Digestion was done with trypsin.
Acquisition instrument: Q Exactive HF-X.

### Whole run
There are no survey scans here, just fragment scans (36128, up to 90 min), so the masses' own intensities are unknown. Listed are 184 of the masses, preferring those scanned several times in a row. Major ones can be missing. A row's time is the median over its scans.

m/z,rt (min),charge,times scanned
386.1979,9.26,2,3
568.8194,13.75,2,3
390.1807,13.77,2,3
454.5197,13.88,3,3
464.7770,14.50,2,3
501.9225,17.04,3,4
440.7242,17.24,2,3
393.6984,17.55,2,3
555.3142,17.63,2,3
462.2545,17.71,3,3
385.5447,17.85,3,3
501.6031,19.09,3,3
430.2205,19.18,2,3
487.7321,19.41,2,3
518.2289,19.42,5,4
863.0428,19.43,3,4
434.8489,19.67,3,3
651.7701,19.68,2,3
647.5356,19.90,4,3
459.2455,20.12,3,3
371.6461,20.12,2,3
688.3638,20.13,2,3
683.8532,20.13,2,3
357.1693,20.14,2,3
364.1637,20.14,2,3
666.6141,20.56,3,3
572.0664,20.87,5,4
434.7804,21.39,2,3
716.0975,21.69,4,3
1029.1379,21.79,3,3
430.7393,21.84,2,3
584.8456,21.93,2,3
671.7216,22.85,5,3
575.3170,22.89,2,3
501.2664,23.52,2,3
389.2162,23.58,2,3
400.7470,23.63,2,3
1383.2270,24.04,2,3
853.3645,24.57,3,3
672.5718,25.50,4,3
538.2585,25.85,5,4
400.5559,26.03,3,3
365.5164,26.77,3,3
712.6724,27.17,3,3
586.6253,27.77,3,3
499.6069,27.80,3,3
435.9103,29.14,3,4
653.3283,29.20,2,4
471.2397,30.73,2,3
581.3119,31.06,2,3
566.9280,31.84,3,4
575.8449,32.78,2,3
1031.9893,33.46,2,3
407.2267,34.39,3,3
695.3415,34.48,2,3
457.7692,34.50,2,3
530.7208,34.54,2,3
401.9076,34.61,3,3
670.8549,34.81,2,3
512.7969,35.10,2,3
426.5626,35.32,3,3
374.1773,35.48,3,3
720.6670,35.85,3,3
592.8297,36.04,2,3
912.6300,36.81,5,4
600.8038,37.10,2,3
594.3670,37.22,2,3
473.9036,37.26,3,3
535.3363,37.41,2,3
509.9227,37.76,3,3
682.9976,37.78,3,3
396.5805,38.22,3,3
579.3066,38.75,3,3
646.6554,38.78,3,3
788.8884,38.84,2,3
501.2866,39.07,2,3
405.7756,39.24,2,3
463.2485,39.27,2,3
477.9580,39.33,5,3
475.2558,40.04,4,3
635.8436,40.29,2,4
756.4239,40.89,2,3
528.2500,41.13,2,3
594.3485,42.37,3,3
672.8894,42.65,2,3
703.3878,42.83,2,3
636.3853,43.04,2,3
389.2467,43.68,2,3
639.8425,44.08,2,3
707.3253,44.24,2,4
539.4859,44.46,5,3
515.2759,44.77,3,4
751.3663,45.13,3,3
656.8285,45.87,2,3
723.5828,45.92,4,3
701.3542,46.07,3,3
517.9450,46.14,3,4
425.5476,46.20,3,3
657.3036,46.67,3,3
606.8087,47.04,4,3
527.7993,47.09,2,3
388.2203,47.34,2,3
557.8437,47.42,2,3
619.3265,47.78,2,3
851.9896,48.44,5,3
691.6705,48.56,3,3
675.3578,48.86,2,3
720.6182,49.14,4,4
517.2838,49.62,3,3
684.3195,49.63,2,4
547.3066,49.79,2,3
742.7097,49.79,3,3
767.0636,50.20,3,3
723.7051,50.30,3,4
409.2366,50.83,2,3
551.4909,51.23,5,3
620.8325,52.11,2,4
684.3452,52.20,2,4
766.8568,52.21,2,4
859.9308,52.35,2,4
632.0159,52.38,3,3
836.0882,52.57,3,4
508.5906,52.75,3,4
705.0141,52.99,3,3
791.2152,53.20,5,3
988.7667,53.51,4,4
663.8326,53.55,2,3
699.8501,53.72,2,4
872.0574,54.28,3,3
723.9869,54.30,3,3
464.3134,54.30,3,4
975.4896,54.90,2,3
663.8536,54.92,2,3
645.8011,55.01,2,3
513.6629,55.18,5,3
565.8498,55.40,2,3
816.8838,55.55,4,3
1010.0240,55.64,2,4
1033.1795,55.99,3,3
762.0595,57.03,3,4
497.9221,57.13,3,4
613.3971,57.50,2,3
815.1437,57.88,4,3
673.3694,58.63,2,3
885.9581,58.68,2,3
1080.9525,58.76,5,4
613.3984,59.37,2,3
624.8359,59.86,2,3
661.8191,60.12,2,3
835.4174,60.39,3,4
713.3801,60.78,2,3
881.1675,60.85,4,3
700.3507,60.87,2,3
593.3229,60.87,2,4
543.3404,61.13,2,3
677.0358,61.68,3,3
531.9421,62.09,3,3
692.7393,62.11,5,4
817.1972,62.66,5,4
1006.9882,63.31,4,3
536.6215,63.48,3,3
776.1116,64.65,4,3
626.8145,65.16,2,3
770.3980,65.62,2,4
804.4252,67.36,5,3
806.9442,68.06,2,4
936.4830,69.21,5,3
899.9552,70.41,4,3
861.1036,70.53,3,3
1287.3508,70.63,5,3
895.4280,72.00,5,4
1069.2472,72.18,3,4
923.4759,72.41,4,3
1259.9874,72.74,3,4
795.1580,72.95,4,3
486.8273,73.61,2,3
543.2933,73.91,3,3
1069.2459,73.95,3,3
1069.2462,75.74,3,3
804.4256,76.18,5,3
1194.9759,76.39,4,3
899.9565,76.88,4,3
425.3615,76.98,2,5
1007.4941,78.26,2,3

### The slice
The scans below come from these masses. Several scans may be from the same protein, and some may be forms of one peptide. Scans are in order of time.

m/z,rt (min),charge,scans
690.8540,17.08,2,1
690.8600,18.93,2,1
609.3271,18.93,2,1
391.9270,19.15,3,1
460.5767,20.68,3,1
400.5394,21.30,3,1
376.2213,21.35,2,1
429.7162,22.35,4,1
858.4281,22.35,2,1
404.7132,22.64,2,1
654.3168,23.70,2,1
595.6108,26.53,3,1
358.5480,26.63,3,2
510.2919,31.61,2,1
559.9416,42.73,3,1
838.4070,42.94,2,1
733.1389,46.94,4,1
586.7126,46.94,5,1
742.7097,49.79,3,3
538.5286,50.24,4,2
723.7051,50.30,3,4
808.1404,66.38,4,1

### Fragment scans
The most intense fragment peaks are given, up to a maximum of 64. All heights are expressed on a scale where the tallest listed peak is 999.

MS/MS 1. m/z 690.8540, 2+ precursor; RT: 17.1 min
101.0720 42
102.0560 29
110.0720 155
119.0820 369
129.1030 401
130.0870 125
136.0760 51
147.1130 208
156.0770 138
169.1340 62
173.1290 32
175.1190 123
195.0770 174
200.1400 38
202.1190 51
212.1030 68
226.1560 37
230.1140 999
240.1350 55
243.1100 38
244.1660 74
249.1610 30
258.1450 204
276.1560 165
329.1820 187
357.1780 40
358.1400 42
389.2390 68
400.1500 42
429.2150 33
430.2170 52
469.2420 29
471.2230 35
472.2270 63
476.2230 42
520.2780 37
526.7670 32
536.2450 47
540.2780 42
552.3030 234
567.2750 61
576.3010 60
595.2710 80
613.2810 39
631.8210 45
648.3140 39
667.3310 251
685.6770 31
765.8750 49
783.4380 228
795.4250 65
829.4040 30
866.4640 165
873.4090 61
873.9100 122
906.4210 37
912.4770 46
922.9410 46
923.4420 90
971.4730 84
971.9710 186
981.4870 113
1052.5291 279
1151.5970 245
Rank 1: TQVADAKN[Deamidated]YIEK
Confidence in the match: almost certain, 99%
Peak annotations:
230.1140  b(2)
129.1030  y(1)-H2O
1052.5291  y(9)
667.3310  y(5)
1151.5970  y(10)
552.3030  y(4)
147.1130  y(1)
258.1450  y(2)-H2O
329.1820  b(3)
866.4640  y(7)
276.1560  y(2)
130.0870  y(1)-NH3
981.4870  y(8)
212.1030  b(2)-H2O
389.2390  y(3)
795.4250  y(6)
576.3010  y(10)^2+
136.0760  imm Y
202.1190  a(2)
631.8210  y(11)-NH3^2+
101.0720  imm Q
357.1780  internal VADA
200.1400  internal AK
520.2780  internal KN[Deamidated]YI
526.7670  y(9)^2+
829.4040  b(8)
102.0560  imm E

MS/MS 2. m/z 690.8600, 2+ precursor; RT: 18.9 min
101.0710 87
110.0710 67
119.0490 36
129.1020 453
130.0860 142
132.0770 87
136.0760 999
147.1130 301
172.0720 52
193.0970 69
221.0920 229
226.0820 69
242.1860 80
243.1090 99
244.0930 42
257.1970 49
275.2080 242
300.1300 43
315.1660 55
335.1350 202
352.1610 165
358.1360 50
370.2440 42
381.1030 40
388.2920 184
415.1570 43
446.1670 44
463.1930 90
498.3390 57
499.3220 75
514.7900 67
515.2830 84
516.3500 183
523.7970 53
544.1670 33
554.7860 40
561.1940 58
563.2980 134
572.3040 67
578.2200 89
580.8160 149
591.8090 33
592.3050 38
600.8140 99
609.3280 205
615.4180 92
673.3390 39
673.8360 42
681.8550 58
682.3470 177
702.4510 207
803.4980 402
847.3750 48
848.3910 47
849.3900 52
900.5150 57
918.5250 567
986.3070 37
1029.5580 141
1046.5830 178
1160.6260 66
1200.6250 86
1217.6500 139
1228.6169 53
Rank 1: YGNQDTSVQLKK
Confidence in the match: almost certain, 99%
Peak annotations:
136.0760  imm Y
918.5250  y(8)
129.1020  y(1)-H2O
803.4980  y(7)
147.1130  y(1)
275.2080  y(2)
221.0920  b(2)
702.4510  y(6)
609.3280  y(11)^2+
335.1350  b(3)
388.2920  y(3)
516.3500  y(4)
1046.5830  y(9)
682.3470  prec-NH3^2+
580.8160  y(10)^2+
130.0860  y(1)-NH3
1029.5580  y(9)-NH3
1217.6500  y(11)
600.8140  y(11)-NH3^2+
243.1090  internal NQ
615.4180  y(5)
463.1930  b(4)
578.2200  b(5)
101.0710  imm Q
1200.6250  y(11)-NH3
515.2830  y(9)-NH3^2+
242.1860  internal LK
499.3220  y(4)-NH3
193.0970  a(2)
514.7900  y(9)-H2O^2+
572.3040  y(10)-NH3^2+
1160.6260  y(10)
681.8550  prec-H2O^2+
561.1940  b(5)-NH3
900.5150  y(8)-H2O
498.3390  y(4)-H2O
315.1660  internal SVQ
523.7970  y(9)^2+
172.0720  internal GN
358.1360  internal NQD
257.1970  y(2)-H2O
446.1670  b(4)-NH3
300.1300  internal GNQ
415.1570  internal GNQD
244.0930  internal QD
370.2440  internal QLK

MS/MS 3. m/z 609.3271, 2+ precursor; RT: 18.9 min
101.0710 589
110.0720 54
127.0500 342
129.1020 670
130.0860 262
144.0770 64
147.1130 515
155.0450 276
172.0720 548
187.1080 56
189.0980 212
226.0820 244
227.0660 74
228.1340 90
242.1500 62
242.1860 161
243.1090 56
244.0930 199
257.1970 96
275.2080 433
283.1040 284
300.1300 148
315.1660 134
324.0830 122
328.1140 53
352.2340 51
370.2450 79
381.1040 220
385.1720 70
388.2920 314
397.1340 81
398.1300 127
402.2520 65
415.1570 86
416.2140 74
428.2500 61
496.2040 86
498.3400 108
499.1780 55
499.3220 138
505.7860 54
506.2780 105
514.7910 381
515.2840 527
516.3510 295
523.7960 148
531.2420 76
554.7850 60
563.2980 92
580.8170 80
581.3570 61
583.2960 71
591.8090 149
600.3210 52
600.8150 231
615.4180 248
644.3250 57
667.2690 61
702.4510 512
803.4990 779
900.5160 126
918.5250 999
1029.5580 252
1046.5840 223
Relative to scan 2, this peptide measures about 163.07 Da lighter. Recurring here: that scan's y(4), y(5), y(6), y(7), y(8), y(9), y(9)^2+ and y(10)^2+. Shifted by that mass: that scan's b(3) to 172.0720 (b(2) here), b(4) to 300.1300 (b(3) here), b(5) to 415.1570 (b(4) here).
Rank 1: GNQDTSVQLKK
Confidence in the match: almost certain, 99%
Peak annotations:
918.5250  y(8)
803.4990  y(7)
129.1020  y(1)-H2O
101.0710  imm Q
172.0720  b(2)
515.2840  y(9)-NH3^2+
147.1130  y(1)
702.4510  y(6)
275.2080  y(2)
514.7910  y(9)-H2O^2+
388.2920  y(3)
516.3510  y(4)
283.1040  b(3)-NH3
155.0450  b(2)-NH3
130.0860  y(1)-NH3
1029.5580  y(9)-NH3
615.4180  y(5)
600.8150  prec-NH3^2+
1046.5840  y(9)
244.0930  internal QD
242.1860  internal LK
523.7960  y(9)^2+
300.1300  b(3)
499.3220  y(4)-NH3
315.1660  internal SVQ
398.1300  b(4)-NH3
900.5160  y(8)-H2O
498.3400  y(4)-H2O
257.1970  y(2)-H2O
228.1340  internal VQ
415.1570  b(4)
580.8170  y(10)^2+
370.2450  internal QLK
416.2140  internal TSVQ
402.2520  y(7)^2+
144.0770  a(2)
242.1500  internal QL
428.2500  internal SVQL
243.1090  internal NQ
187.1080  internal SV
499.1780  b(5)-NH3
600.3210  prec-H2O^2+

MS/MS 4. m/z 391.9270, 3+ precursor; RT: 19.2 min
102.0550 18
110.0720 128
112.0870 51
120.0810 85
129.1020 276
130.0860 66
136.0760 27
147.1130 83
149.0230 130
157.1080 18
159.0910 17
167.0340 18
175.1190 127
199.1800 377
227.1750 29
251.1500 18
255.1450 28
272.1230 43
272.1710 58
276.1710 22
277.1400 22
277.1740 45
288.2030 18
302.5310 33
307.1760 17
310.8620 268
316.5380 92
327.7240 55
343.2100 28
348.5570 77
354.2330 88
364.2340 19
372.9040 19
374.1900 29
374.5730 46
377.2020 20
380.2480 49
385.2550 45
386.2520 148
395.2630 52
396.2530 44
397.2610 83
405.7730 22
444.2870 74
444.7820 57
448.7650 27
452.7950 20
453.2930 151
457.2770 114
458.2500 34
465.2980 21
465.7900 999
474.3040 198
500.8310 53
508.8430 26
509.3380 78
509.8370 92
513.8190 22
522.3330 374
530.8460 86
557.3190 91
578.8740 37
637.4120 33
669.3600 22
Rank 1: LIHRLRLPR
Confidence in the match: almost certain, 99%
Peak annotations:
465.7900  y(7)-NH3^2+
199.1800  a(2)
522.3330  y(8)-NH3^2+
474.3040  y(7)^2+
386.2520  prec-NH3^3+
110.0720  imm H
175.1190  y(1)
316.5380  y(7)^3+
354.2330  y(8)^3+
530.8460  y(8)^2+
397.2610  y(6)-NH3^2+
272.1710  y(2)
327.7240  y(5)^2+
395.2630  b(6)^2+
112.0870  imm R-NH3
385.2550  y(3)
637.4120  y(5)-NH3
227.1750  b(2)
255.1450  y(2)-NH3
405.7730  y(6)^2+
364.2340  b(3)
251.1500  internal IH
157.1080  y(1)-H2O

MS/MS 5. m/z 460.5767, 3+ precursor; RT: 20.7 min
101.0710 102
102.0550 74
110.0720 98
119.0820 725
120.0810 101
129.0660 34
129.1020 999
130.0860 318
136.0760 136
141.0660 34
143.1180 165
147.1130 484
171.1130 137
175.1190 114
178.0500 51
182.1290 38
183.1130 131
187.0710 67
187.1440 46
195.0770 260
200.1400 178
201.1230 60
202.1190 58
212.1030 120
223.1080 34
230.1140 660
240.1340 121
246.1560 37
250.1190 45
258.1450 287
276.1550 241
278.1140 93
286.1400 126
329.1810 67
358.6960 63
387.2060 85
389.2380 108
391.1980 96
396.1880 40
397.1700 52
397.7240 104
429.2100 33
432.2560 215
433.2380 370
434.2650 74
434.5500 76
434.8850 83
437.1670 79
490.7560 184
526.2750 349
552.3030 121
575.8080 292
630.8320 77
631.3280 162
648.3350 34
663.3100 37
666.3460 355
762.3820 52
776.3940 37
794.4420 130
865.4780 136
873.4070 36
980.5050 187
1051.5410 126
Relative to scan 1, this peptide measures about 0.99 Da lighter. Shared peaks include that scan's b(2), b(3), y(1), y(2), y(3) and y(4). Moved by the same mass: that scan's y(5) to 666.3460, y(6) to 794.4420, y(7) to 865.4780, y(8) to 980.5050, y(9) to 1051.5410.
Rank 1: TQVADAKNYIEK
Confidence in the match: almost certain, 99%
Peak annotations:
129.1020  y(1)-H2O
230.1140  b(2)
147.1130  y(1)
433.2380  y(7)^2+
666.3460  y(5)
526.2750  y(9)^2+
130.0860  y(1)-NH3
575.8080  y(10)^2+
258.1450  y(2)-H2O
276.1550  y(2)
980.5050  y(8)
490.7560  y(8)^2+
200.1400  internal AK
143.1180  internal VA-CO
631.3280  y(11)-NH3^2+
171.1130  internal VA
865.4780  y(7)
136.0760  imm Y
794.4420  y(6)
1051.5410  y(9)
286.1400  internal VAD
552.3030  y(4)
212.1030  b(2)-H2O
389.2380  y(3)
397.7240  y(6)^2+
101.0710  imm Q
391.1980  internal NYI
278.1140  internal NY
630.8320  y(11)-H2O^2+
102.0550  imm E
329.1810  b(3)
187.0710  internal AD
202.1190  a(2)
250.1190  internal NY-CO
648.3350  y(5)-H2O
429.2100  internal DAKN

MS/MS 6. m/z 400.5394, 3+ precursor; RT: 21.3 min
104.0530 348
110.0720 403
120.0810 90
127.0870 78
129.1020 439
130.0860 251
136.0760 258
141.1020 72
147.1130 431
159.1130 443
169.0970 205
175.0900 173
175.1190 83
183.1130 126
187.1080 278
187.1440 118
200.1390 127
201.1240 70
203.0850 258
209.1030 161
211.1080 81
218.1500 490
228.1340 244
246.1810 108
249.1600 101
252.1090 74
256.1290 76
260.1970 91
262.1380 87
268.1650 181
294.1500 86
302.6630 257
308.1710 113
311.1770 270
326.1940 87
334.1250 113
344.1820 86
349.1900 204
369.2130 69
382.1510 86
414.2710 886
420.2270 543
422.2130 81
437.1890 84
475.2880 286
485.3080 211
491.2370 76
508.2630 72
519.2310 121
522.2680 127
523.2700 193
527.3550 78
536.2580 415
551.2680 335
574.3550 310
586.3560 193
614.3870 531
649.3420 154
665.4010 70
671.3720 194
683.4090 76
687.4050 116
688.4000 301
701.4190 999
Rank 1: VAHNNLMAMAK
Confidence in the match: almost certain, 99%
Peak annotations:
420.2270  y(4)
218.1500  y(2)
129.1020  y(1)-H2O
147.1130  y(1)
536.2580  b(5)
110.0720  imm H
104.0530  imm M
551.2680  y(5)
130.0860  y(1)-NH3
349.1900  y(3)
649.3420  b(6)
200.1390  y(2)-H2O
519.2310  b(5)-NH3
308.1710  b(3)
334.1250  internal MAM
437.1890  internal AHNN
422.2130  b(4)
508.2630  a(5)
201.1240  y(2)-NH3
Apparently also in the isolation window: VSSLPAVK (2+), giving b(2) 187.1080, y(2) 246.1810, y(4) 414.2710, y(5) 527.3550, y(6) 614.3870, y(7) 701.4190

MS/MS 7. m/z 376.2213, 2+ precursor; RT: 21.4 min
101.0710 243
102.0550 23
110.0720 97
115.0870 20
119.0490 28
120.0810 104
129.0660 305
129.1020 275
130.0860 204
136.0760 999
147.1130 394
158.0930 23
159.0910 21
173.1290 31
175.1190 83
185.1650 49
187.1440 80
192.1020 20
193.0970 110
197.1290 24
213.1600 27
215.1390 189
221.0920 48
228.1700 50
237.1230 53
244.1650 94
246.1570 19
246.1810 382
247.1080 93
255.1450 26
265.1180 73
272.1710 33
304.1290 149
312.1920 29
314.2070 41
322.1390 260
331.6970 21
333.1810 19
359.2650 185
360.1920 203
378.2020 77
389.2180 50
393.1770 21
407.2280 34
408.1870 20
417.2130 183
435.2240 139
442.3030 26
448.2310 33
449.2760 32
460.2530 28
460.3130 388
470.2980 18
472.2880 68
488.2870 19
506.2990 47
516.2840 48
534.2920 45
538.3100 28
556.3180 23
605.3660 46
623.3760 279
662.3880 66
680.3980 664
Rank 1: AGYTLVK
Confidence in the match: almost certain, 99%
Peak annotations:
136.0760  imm Y
680.3980  y(6)
147.1130  y(1)
460.3130  y(4)
246.1810  y(2)
129.0660  b(2)
623.3760  y(5)
129.1020  y(1)-H2O
322.1390  internal GYT
101.0710  a(2)
130.0860  y(1)-NH3
360.1920  internal YTL-H2O
215.1390  internal TL
359.2650  y(3)
304.1290  internal GYT-H2O
435.2240  internal GYTL
193.0970  internal GY-CO
247.1080  internal YT-H2O
187.1440  internal TL-CO
378.2020  internal YTL
265.1180  internal YT
662.3880  y(6)-H2O
237.1230  internal YT-CO
228.1700  y(2)-H2O
185.1650  internal LV-CO
221.0920  internal GY
605.3660  y(5)-H2O
314.2070  internal TLV
312.1920  y(5)^2+
213.1600  internal LV
442.3030  y(4)-H2O
197.1290  internal TL-H2O
393.1770  b(4)
331.6970  y(6)-H2O^2+

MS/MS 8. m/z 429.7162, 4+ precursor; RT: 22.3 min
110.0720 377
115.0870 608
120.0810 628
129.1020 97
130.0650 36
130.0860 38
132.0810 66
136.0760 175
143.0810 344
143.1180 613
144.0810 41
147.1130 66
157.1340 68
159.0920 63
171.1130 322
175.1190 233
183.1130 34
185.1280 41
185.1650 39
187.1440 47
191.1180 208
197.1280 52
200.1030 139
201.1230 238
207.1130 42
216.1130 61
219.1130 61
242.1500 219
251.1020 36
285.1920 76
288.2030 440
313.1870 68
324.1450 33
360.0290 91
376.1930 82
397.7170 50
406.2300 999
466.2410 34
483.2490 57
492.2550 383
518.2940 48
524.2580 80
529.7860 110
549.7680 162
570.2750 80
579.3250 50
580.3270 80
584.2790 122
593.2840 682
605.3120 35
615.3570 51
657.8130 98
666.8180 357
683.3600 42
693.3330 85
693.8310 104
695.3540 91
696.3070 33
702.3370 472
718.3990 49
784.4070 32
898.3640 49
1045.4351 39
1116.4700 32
Rank 1: AAGLAFSDGDHRTEIR
Confidence in the match: almost certain, 99%
Peak annotations:
406.2300  y(6)^2+
593.2840  y(10)^2+
120.0810  imm F
143.1180  internal GL-CO
115.0870  a(2)
702.3370  y(12)^2+
288.2030  y(2)
492.2550  y(8)^2+
110.0720  imm H
666.8180  y(11)^2+
143.0810  b(2)
171.1130  internal GL
175.1190  y(1)
242.1500  internal AGL
191.1180  internal AF-CO
549.7680  y(9)^2+
200.1030  b(3)
584.2790  y(10)-H2O^2+
693.8310  y(12)-H2O^2+ isotope
657.8130  y(11)-H2O^2+
693.3330  y(12)-H2O^2+
524.2580  internal HRTE
285.1920  a(4)
313.1870  b(4)
157.1340  internal LA-CO
219.1130  internal AF
483.2490  y(8)-H2O^2+
397.7170  y(6)-NH3^2+
518.2940  y(4)
185.1280  internal LA

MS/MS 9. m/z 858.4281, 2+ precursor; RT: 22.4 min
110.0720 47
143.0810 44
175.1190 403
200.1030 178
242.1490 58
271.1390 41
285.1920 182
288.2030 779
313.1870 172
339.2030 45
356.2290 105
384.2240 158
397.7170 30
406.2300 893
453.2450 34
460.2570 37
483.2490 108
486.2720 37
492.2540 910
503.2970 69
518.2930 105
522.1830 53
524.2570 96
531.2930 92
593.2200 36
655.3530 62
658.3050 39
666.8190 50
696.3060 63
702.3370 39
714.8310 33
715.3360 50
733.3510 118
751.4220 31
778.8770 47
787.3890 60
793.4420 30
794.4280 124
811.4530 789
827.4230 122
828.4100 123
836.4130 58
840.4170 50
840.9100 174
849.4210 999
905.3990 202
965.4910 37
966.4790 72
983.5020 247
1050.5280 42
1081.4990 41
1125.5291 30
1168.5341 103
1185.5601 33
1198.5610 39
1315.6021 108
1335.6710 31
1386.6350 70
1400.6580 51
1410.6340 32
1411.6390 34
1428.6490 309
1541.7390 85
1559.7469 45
Same neutral mass as scan 8, in a different charge state and at about the same time. Recurring here: scan 8's b(3), b(4), y(1), y(2), y(4), y(8)^2+, y(11)^2+ and y(12)^2+.
Rank 1: AAGLAFSDGDHRTEIR
Confidence in the match: almost certain, 99%
Peak annotations:
849.4210  prec-H2O^2+
492.2540  y(8)^2+
811.4530  y(6)
288.2030  y(2)
175.1190  y(1)
1428.6490  b(14)
983.5020  y(8)
905.3990  b(10)
285.1920  a(4)
200.1030  b(3)
313.1870  b(4)
384.2240  b(5)
794.4280  y(6)-NH3
733.3510  b(8)
1315.6021  y(11)-NH3
483.2490  y(8)-H2O^2+
518.2930  y(4)
356.2290  a(5)
1168.5341  y(10)-NH3
524.2570  internal HRTE
531.2930  b(6)
1541.7390  b(15)
966.4790  y(8)-NH3
1386.6350  y(12)-NH3
503.2970  a(6)
787.3890  y(14)^2+
242.1490  internal AGL
1400.6580  a(14)
666.8190  y(11)^2+
715.3360  b(8)-H2O
778.8770  y(14)-NH3^2+
110.0720  imm H
143.0810  b(2)
1081.4990  y(9)-NH3
658.3050  y(11)-NH3^2+
1198.5610  b(12)
702.3370  y(12)^2+
965.4910  y(8)-H2O
1411.6390  b(14)-H2O isotope
1185.5601  y(10)
714.8310  b(14)^2+
1410.6340  b(14)-H2O
793.4420  y(6)-H2O

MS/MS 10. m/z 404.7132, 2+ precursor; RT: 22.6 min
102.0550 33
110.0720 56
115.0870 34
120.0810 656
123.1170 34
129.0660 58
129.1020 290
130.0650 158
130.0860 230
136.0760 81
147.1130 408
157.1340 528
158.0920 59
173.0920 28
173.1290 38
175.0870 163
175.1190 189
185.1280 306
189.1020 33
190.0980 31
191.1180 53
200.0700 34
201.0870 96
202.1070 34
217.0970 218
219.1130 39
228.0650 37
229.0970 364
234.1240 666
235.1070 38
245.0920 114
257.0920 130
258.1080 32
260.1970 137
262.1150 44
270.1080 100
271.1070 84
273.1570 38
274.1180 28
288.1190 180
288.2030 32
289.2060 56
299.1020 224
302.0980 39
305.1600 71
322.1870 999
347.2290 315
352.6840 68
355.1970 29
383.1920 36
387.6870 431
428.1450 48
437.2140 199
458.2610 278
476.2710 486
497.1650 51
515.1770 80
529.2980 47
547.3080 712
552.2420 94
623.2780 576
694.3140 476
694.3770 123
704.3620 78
Rank 1: NFAESLK
Confidence in the match: almost certain, 99%
Peak annotations:
547.3080  y(5)
234.1240  a(2)
120.0810  imm F
476.2710  y(4)
147.1130  y(1)
347.2290  y(3)
129.1020  y(1)-H2O
458.2610  y(4)-H2O
130.0860  y(1)-NH3
288.1190  internal AES
260.1970  y(2)
694.3770  y(6)
245.0920  b(2)-NH3
270.1080  internal AES-H2O
305.1600  a(3)
529.2980  y(5)-H2O
102.0550  imm E

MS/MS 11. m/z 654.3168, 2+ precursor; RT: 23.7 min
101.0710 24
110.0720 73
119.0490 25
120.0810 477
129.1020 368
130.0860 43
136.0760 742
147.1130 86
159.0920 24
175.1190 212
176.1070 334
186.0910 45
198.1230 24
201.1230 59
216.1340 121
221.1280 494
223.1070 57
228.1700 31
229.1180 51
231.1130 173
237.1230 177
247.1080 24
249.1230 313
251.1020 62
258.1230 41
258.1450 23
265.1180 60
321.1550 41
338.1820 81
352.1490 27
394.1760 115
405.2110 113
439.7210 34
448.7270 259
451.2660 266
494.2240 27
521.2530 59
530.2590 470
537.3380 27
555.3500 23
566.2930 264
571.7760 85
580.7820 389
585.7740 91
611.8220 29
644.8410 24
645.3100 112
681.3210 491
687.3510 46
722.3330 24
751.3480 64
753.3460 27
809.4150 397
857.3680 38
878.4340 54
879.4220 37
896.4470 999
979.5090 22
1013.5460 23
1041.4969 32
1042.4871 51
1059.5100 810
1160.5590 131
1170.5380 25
Rank 1: FTYSKDDIYR
Confidence in the match: almost certain, 99%
Peak annotations:
896.4470  y(7)
1059.5100  y(8)
136.0760  imm Y
221.1280  a(2)
681.3210  y(5)
120.0810  imm F
530.2590  y(8)^2+
809.4150  y(6)
580.7820  y(9)^2+
249.1230  b(2)
451.2660  y(3)
566.2930  y(4)
448.7270  y(7)^2+
175.1190  y(1)
237.1230  internal TY-CO
231.1130  b(2)-H2O
1160.5590  y(9)
216.1340  internal SK
394.1760  b(3)-H2O
405.2110  y(6)^2+
645.3100  prec-H2O^2+
571.7760  y(9)-H2O^2+
338.1820  y(2)
251.1020  internal YS
265.1180  internal TY
521.2530  y(8)-H2O^2+
201.1230  internal DI-CO
223.1070  internal YS-CO
878.4340  y(7)-H2O
229.1180  internal DI
1042.4871  y(8)-NH3
321.1550  y(2)-NH3
857.3680  b(7)
879.4220  y(7)-NH3
439.7210  y(7)-H2O^2+
1041.4969  y(8)-H2O
494.2240  internal YSKD
352.1490  internal TYS
247.1080  internal TY-H2O
198.1230  internal SK-H2O

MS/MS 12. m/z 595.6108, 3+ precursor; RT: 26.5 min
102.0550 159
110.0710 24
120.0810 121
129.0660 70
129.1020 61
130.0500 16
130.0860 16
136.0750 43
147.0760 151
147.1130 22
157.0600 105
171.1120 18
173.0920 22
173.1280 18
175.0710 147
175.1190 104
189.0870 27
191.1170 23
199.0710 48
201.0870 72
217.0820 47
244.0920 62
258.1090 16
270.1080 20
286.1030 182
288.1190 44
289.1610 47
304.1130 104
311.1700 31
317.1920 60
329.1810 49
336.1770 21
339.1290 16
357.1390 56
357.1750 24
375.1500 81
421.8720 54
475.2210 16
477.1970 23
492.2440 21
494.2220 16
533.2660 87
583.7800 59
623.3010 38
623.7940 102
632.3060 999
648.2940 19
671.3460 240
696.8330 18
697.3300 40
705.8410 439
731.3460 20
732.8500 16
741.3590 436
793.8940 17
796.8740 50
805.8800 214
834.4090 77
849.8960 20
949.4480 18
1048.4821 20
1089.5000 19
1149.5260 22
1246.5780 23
Rank 1: SSEAFPTNFRDSEAAR
Confidence in the match: almost certain, 99%
Peak annotations:
632.3060  y(11)^2+
705.8410  y(12)^2+
741.3590  y(13)^2+
805.8800  y(14)^2+
286.1030  b(3)-H2O
102.0550  imm E
147.0760  a(2)
175.0710  b(2)
120.0810  imm F
157.0600  b(2)-H2O
175.1190  y(1)
304.1130  b(3)
623.7940  y(11)-NH3^2+
533.2660  y(5)
375.1500  b(4)
201.0870  internal EA
317.1920  y(3)
583.7800  y(10)^2+
357.1390  b(4)-H2O
796.8740  y(14)-H2O^2+
199.0710  internal SE-H2O
217.0820  internal SE
288.1190  internal SEA
697.3300  y(12)-NH3^2+
623.3010  y(11)-H2O^2+
189.0870  internal SE-CO
1246.5780  y(11)-NH3
1149.5260  y(10)-NH3
173.0920  internal EA-CO
731.3460  internal PTNFRD
270.1080  internal SEA-H2O
1048.4821  y(9)-NH3
648.2940  y(6)
696.8330  y(12)-H2O^2+
732.8500  y(13)-NH3^2+

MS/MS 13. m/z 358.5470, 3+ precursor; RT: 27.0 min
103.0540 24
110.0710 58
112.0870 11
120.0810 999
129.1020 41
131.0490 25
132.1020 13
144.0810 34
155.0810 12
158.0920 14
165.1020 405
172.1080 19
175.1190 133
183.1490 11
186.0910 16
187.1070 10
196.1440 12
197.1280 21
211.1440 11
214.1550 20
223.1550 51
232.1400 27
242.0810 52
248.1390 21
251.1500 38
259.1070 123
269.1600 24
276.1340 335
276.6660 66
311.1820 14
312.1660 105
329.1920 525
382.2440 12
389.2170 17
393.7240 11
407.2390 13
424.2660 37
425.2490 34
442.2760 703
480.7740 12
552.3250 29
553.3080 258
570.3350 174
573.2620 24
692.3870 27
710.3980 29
Rank 1: VTRFQLPGR
Confidence in the match: almost certain, 99%
Peak annotations:
120.0810  imm F
442.2760  y(4)
329.1920  y(3)
165.1020  y(3)^2+
276.1340  internal FQ
553.3080  y(5)-NH3
570.3350  y(5)
175.1190  y(1)
312.1660  y(3)-NH3
424.2660  y(4)-H2O
425.2490  y(4)-NH3
232.1400  y(2)
248.1390  internal FQ-CO
389.2170  internal FQL
311.1820  y(3)-H2O
158.0920  y(1)-NH3
155.0810  internal PG
112.0870  imm R-NH3
183.1490  internal LP-CO
211.1440  internal LP

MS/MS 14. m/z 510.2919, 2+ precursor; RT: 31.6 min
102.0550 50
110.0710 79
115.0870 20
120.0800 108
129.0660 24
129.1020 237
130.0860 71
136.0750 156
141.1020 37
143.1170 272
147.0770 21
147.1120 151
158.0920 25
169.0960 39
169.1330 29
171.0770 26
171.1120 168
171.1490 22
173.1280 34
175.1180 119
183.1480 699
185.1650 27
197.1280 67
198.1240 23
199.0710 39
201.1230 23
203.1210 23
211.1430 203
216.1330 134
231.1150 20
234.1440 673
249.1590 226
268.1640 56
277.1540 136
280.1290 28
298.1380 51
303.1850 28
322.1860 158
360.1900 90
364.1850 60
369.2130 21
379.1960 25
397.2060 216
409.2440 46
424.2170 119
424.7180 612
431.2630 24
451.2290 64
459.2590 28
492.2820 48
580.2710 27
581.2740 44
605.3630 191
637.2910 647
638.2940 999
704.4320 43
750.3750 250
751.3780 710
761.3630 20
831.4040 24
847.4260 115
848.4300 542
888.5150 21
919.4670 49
Rank 1: ESVVPVYVK
Confidence in the match: highly likely, 90%
Peak annotations:
129.1020  y(1)-H2O
397.2060  b(4)-H2O
605.3630  y(5)
136.0750  imm Y
147.1120  y(1)
130.0860  y(1)-NH3
298.1380  b(3)-H2O
102.0550  a(1)
409.2440  y(3)
704.4320  y(6)
199.0710  b(2)-H2O
303.1850  y(5)^2+
Apparently also in the isolation window: VAPLGEEFR (2+), giving b(2) 171.1120, y(1) 175.1180, b(3) 268.1640, y(2) 322.1860, y(3) 451.2290, y(4) 580.2710, y(5) 637.2910, y(6) 750.3750, y(7) 847.4260

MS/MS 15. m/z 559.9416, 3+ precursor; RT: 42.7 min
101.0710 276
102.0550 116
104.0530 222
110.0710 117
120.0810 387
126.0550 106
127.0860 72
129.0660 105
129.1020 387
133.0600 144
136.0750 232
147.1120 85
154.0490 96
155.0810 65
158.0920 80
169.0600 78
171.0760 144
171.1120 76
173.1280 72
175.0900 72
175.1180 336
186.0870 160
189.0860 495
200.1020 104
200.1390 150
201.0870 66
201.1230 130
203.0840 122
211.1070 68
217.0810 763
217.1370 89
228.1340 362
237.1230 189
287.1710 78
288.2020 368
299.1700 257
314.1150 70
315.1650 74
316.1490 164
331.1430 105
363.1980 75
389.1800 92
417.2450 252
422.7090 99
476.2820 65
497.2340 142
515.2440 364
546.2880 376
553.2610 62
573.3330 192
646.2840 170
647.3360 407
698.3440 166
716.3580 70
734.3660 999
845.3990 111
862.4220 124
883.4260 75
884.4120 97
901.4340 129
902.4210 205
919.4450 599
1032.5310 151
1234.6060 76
Rank 1: SEVQAMLGQSTEELR
Confidence in the match: almost certain, 99%
Peak annotations:
734.3660  y(6)
217.0810  b(2)
919.4450  y(8)
189.0860  a(2)
647.3360  y(5)
546.2880  y(4)
288.2020  y(2)
515.2440  b(5)
228.1340  internal VQ
175.1180  y(1)
101.0710  imm Q
299.1700  internal VQA
417.2450  y(3)
104.0530  imm M
902.4210  y(8)-NH3
646.2840  b(6)
316.1490  b(3)
186.0870  internal GQ
1032.5310  y(9)
200.1390  internal VQ-CO
497.2340  b(5)-H2O
901.4340  y(8)-H2O
862.4220  y(7)
203.0840  internal AM
102.0550  imm E
845.3990  y(7)-NH3
331.1430  internal QAM
200.1020  internal QA
422.7090  y(7)-H2O^2+
158.0920  y(1)-NH3
171.1120  internal LG
1234.6060  y(11)
315.1650  y(5)-H2O^2+
175.0900  internal AM-CO
716.3580  y(6)-H2O

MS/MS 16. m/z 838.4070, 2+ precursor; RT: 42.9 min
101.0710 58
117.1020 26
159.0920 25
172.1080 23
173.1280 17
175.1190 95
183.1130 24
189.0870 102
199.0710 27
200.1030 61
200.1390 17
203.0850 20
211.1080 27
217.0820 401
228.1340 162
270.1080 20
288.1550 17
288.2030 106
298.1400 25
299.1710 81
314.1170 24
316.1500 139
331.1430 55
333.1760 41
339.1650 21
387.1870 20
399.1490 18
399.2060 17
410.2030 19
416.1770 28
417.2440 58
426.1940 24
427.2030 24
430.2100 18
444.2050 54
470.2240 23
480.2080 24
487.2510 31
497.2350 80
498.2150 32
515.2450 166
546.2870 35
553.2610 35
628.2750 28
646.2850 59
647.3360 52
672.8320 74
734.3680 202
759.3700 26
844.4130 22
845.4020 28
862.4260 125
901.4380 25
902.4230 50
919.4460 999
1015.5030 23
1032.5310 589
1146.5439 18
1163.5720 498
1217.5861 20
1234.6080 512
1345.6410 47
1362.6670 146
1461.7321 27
Rank 1: unidentified

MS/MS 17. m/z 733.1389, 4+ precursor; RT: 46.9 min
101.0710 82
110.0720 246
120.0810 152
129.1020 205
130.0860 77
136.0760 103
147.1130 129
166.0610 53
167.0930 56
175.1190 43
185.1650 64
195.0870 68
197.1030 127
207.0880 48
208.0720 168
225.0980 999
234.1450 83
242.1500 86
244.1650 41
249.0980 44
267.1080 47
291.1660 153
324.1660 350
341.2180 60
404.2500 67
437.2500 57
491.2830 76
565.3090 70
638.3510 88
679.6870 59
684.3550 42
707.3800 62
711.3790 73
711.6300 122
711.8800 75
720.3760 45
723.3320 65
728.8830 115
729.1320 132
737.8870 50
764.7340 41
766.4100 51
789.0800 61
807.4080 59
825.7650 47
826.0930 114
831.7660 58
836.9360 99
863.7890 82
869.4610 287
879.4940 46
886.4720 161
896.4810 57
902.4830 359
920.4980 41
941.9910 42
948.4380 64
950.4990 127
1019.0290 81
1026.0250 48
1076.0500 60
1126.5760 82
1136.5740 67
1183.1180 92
Rank 1: SHVLQLTNHQVHRLEEELQFSLGSK
Confidence in the match: almost certain, 99%
Peak annotations:
225.0980  b(2)
902.4830  y(23)^3+
324.1660  b(3)
869.4610  y(22)^3+
110.0720  imm H
129.1020  y(1)-H2O
886.4720  y(15)^2+
291.1660  y(3)
120.0810  imm F
729.1320  prec-NH3^4+ isotope
147.1130  y(1)
197.1030  a(2)
950.4990  y(16)^2+
711.6300  y(24)^4+ isotope
728.8830  prec-NH3^4+
836.9360  y(14)^2+
1183.1180  y(20)^2+
638.3510  y(6)
242.1500  internal LQ
234.1450  y(2)
1126.5760  y(19)^2+
101.0710  imm Q
1019.0290  y(17)^2+
130.0860  y(1)-NH3
491.2830  y(5)
711.8800  y(24)^4+ 2nd isotope
711.3790  y(24)^4+
565.3090  b(5)
404.2500  y(4)
789.0800  y(20)^3+
341.2180  internal VLQ
1076.0500  y(18)^2+
679.6870  y(17)^3+
831.7660  y(21)^3+
437.2500  b(4)
766.4100  y(7)
1026.0250  b(17)^2+
207.0880  b(2)-H2O
879.4940  y(8)
684.3550  b(17)^3+
941.9910  y(16)-NH3^2+
764.7340  b(19)^3+

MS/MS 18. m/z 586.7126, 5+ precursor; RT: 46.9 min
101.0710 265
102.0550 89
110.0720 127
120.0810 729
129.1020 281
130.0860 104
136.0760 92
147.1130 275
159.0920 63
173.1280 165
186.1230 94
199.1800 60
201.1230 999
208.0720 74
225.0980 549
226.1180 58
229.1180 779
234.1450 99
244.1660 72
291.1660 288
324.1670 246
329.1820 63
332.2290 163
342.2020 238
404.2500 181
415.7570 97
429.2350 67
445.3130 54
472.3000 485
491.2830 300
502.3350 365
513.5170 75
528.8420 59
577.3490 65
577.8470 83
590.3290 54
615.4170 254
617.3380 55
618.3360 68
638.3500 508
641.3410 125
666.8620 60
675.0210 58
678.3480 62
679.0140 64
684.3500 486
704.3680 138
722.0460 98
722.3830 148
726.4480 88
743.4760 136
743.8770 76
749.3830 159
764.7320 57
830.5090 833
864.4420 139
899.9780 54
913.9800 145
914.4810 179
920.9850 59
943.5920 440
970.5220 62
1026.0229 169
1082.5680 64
Same neutral mass as scan 17, in a different charge state and at about the same time. Shared peaks include scan 17's b(17)^3+, b(19)^3+, y(1), y(2), y(3), y(4), y(5) and y(6).
Rank 1: SHVLQLTNHQVHRLEEELQFSLGSK
Confidence in the match: highly likely, 90%
Peak annotations:
120.0810  imm F
225.0980  b(2)
638.3500  y(6)
684.3500  b(17)^3+
491.2830  y(5)
291.1660  y(3)
129.1020  y(1)-H2O
147.1130  y(1)
101.0710  imm Q
324.1670  b(3)
404.2500  y(4)
1026.0229  b(17)^2+
749.3830  y(7)-NH3
722.3830  b(18)^3+ isotope
110.0720  imm H
641.3410  b(16)^3+
130.0860  y(1)-NH3
234.1450  y(2)
722.0460  b(18)^3+
102.0550  imm E
1082.5680  b(18)^2+
329.1820  internal LTN
764.7320  b(19)^3+

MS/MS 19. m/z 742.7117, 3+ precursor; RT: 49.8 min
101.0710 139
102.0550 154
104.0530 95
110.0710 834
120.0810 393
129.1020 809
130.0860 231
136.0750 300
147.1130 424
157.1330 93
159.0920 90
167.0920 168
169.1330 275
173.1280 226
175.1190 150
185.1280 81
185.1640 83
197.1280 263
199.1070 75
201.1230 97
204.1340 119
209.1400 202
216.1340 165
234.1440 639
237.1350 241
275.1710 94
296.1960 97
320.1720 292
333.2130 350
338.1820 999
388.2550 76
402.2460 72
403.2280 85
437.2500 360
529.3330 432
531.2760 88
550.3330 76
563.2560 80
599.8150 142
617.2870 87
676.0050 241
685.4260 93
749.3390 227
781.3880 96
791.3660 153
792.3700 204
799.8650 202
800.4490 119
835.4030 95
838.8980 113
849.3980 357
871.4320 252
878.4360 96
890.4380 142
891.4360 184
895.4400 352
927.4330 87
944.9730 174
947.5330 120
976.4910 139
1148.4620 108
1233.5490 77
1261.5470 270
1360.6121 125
Rank 1: SLHVLDTFDGH[Carbamidomethyl]FDGVPVVSK
Confidence in the match: more likely than not, 70%
Other possibilities: something else - less likely, 30%
Peak annotations:
338.1820  b(3)
110.0710  imm H
129.1020  y(1)-H2O
234.1440  y(2)
529.3330  y(5)
147.1130  y(1)
120.0810  imm F
437.2500  b(4)
849.3980  b(15)^2+
895.4400  y(16)^2+
333.2130  y(3)
320.1720  b(3)-H2O
169.1330  internal VP-CO
197.1280  internal VP
676.0050  y(18)^3+
237.1350  internal HV
130.0860  y(1)-NH3
173.1280  a(2)
209.1400  internal HV-CO
799.8650  b(14)^2+
944.9730  y(17)^2+
216.1340  y(2)-H2O
599.8150  y(11)^2+
800.4490  y(8)
838.8980  y(15)^2+
296.1960  internal VPV
201.1230  b(2)
781.3880  y(14)^2+
685.4260  y(7)
550.3330  b(5)

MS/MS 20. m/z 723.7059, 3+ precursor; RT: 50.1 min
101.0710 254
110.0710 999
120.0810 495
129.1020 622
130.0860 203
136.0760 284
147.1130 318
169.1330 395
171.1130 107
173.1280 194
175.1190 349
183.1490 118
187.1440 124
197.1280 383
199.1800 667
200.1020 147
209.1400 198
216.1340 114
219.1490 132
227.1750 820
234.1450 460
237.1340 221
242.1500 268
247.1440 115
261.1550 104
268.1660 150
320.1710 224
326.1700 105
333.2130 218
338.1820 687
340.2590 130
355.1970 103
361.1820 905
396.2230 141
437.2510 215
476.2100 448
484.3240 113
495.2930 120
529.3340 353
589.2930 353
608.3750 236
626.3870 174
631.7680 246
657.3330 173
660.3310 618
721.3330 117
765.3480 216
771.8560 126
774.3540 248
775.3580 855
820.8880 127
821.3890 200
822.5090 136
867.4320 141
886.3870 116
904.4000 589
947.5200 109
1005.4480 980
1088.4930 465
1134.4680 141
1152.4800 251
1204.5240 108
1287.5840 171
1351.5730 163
Rank 1: SLHVLDTFDGHFDGVPVVSK
Confidence in the match: highly likely, 90%
Peak annotations:
110.0710  imm H
338.1820  b(3)
129.1020  y(1)-H2O
120.0810  imm F
234.1450  y(2)
529.3340  y(5)
147.1130  y(1)
320.1710  b(3)-H2O
333.2130  y(3)
437.2510  b(4)
130.0860  y(1)-NH3
821.3890  b(15)^2+ isotope
173.1280  a(2)
820.8880  b(15)^2+
216.1340  y(2)-H2O
947.5200  y(9)

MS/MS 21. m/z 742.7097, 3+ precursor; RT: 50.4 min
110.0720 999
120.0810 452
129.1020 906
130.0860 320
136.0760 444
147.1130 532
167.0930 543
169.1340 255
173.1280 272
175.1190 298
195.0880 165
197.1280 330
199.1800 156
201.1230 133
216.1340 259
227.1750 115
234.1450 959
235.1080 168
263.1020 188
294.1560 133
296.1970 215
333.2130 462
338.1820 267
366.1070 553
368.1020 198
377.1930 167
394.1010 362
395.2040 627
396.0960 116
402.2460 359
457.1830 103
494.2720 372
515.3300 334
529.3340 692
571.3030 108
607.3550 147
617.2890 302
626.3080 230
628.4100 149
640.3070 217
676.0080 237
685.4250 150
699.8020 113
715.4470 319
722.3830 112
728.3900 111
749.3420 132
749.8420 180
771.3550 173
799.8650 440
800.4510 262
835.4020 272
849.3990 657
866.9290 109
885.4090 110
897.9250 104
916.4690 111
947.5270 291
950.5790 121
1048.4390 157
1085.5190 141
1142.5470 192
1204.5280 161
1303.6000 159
Relative to scan 20, this peptide measures about 57.01 Da heavier. Shared peaks include that scan's y(1), y(2), y(3), y(5) and y(9). Shifted by that mass, divided by the ion's charge: scan 20's b(3) to 395.2040, b(4) to 494.2720, b(15)^2+ to 849.3990.
Rank 1: SLH[Carbamidomethyl]VLDTFDGHFDGVPVVSK
Confidence in the match: highly likely, 90%
Peak annotations:
110.0720  imm H
234.1450  y(2)
129.1020  y(1)-H2O
529.3340  y(5)
849.3990  b(15)^2+
395.2040  b(3)
167.0930  internal GH-CO
147.1130  y(1)
333.2130  y(3)
120.0810  imm F
799.8650  b(14)^2+
494.2720  b(4)
197.1280  internal VP
130.0860  y(1)-NH3
947.5270  y(9)
173.1280  a(2)
800.4510  y(8)
216.1340  y(2)-H2O
169.1340  internal VP-CO
676.0080  y(18)^3+
640.3070  b(11)^2+
296.1970  internal VPV
1142.5470  b(10)
263.1020  internal FD
771.3550  b(13)^2+
235.1080  internal FD-CO
377.1930  b(3)-H2O
195.0880  internal GH
685.4250  y(7)
607.3550  b(5)
1085.5190  b(9)
201.1230  b(2)
294.1560  internal H[Carbamidomethyl]V
722.3830  b(6)
916.4690  y(17)^2+
866.9290  y(16)^2+
571.3030  y(11)^2+
897.9250  b(16)^2+
457.1830  internal FDGH

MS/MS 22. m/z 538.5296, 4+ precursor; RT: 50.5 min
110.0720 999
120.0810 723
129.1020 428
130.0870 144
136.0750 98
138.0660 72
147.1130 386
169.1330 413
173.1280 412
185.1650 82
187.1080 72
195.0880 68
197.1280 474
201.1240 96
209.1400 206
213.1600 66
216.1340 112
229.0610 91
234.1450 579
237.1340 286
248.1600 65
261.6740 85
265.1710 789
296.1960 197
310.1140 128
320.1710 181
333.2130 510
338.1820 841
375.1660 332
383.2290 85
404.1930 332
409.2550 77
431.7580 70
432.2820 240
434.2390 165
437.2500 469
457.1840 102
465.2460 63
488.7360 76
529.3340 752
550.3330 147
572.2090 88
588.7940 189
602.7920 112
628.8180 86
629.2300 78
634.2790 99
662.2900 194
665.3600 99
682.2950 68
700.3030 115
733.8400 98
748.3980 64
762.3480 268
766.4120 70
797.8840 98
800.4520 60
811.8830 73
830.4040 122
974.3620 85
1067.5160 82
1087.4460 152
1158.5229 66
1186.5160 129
Rank 1: SLHVLDT[Dehydrated]FDGHFDGVPVVSK
Confidence in the match: about even, 40%
Other possibilities: SLHVLDTFD[Dehydrated]GHFDGVPVVSK - less likely, 35%; SLHVLD[Dehydrated]TFDGHFDGVPVVSK - less likely, 5%; something else - less likely, 20%
Peak annotations for the leading candidate:
110.0720  imm H
338.1820  b(3)
265.1710  y(5)^2+
529.3340  y(5)
120.0810  imm F
234.1450  y(2)
333.2130  y(3)
197.1280  internal VP
437.2500  b(4)
129.1020  y(1)-H2O
169.1330  internal VP-CO
173.1280  a(2)
147.1130  y(1)
237.1340  internal HV
762.3480  b(14)^2+
432.2820  y(4)
209.1400  internal HV-CO
296.1960  internal VPV
320.1710  b(3)-H2O
550.3330  b(5)
130.0870  y(1)-NH3
310.1140  internal DGH
216.1340  y(2)-H2O
602.7920  b(11)^2+
457.1840  internal FDGH
665.3600  b(6)
733.8400  b(13)^2+
201.1240  b(2)
628.8180  y(12)^2+
383.2290  internal PVVS
1067.5160  b(10)
185.1650  internal VL-CO
409.2550  a(4)
811.8830  b(15)^2+
187.1080  internal VS
195.0880  internal GH
213.1600  internal VL
748.3980  b(7)
465.2460  internal HVLD
800.4520  y(8)

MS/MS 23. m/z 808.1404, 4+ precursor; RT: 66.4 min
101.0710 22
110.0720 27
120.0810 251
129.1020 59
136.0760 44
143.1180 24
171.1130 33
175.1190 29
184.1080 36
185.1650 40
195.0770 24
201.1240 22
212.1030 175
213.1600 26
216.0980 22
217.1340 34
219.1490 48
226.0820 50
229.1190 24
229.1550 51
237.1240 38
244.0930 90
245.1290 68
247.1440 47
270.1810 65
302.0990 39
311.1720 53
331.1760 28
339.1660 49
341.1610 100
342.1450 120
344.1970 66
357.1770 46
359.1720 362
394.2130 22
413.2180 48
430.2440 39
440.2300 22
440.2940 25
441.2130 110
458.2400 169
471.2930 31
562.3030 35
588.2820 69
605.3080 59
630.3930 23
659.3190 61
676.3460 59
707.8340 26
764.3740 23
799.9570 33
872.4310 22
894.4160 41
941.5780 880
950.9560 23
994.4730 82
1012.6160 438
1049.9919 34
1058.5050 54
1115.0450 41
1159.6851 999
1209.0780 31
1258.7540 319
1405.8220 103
Rank 1: ENIVLDEGMLQSLMELPERYHYGMYAK
Confidence in the match: highly likely, 90%
Peak annotations:
244.0930  b(2)
994.4730  y(16)^2+
129.1020  y(1)-H2O
1058.5050  y(17)^2+
226.0820  b(2)-H2O
339.1660  b(3)-H2O
357.1770  b(3)
136.0760  imm Y
1115.0450  y(18)^2+
894.4160  y(14)^2+
1049.9919  y(17)-NH3^2+
1209.0780  y(20)^2+
110.0720  imm H
707.8340  y(11)^2+
764.3740  y(12)^2+
950.9560  y(15)^2+
101.0710  imm Q
201.1240  y(2)-NH3
216.0980  a(2)
Apparently also in the isolation window: NPFVFAPTLLTVAAR (2+), giving y(1) 175.1190, b(2) 212.1030, b(3) 359.1720, b(4) 458.2400, b(5) 605.3080, y(6) 630.3930, b(6) 676.3460, y(9) 941.5780, y(10) 1012.6160, y(11) 1159.6851, y(12) 1258.7540, y(13) 1405.8220

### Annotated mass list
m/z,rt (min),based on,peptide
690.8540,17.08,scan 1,TQVADAKN[Deamidated]YIEK
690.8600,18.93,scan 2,YGNQDTSVQLKK
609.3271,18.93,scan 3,GNQDTSVQLKK
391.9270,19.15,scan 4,LIHRLRLPR
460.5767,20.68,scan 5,TQVADAKNYIEK
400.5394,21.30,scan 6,VAHNNLMAMAK
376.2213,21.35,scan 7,AGYTLVK
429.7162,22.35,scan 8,AAGLAFSDGDHRTEIR
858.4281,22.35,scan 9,AAGLAFSDGDHRTEIR
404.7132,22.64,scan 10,NFAESLK
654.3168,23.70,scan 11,FTYSKDDIYR
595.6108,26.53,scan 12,SSEAFPTNFRDSEAAR
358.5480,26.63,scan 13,VTRFQLPGR
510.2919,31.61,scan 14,ESVVPVYVK
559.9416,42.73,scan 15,SEVQAMLGQSTEELR
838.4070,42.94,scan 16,no label
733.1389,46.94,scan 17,SHVLQLTNHQVHRLEEELQFSLGSK
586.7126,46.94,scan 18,SHVLQLTNHQVHRLEEELQFSLGSK
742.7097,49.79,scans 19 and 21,SLH[Carbamidomethyl]VLDTFDGHFDGVPVVSK
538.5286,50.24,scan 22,SLHVLDT[Dehydrated]FDGHFDGVPVVSK (site uncertain)
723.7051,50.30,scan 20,SLHVLDTFDGHFDGVPVVSK
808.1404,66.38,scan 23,ENIVLDEGMLQSLMELPERYHYGMYAK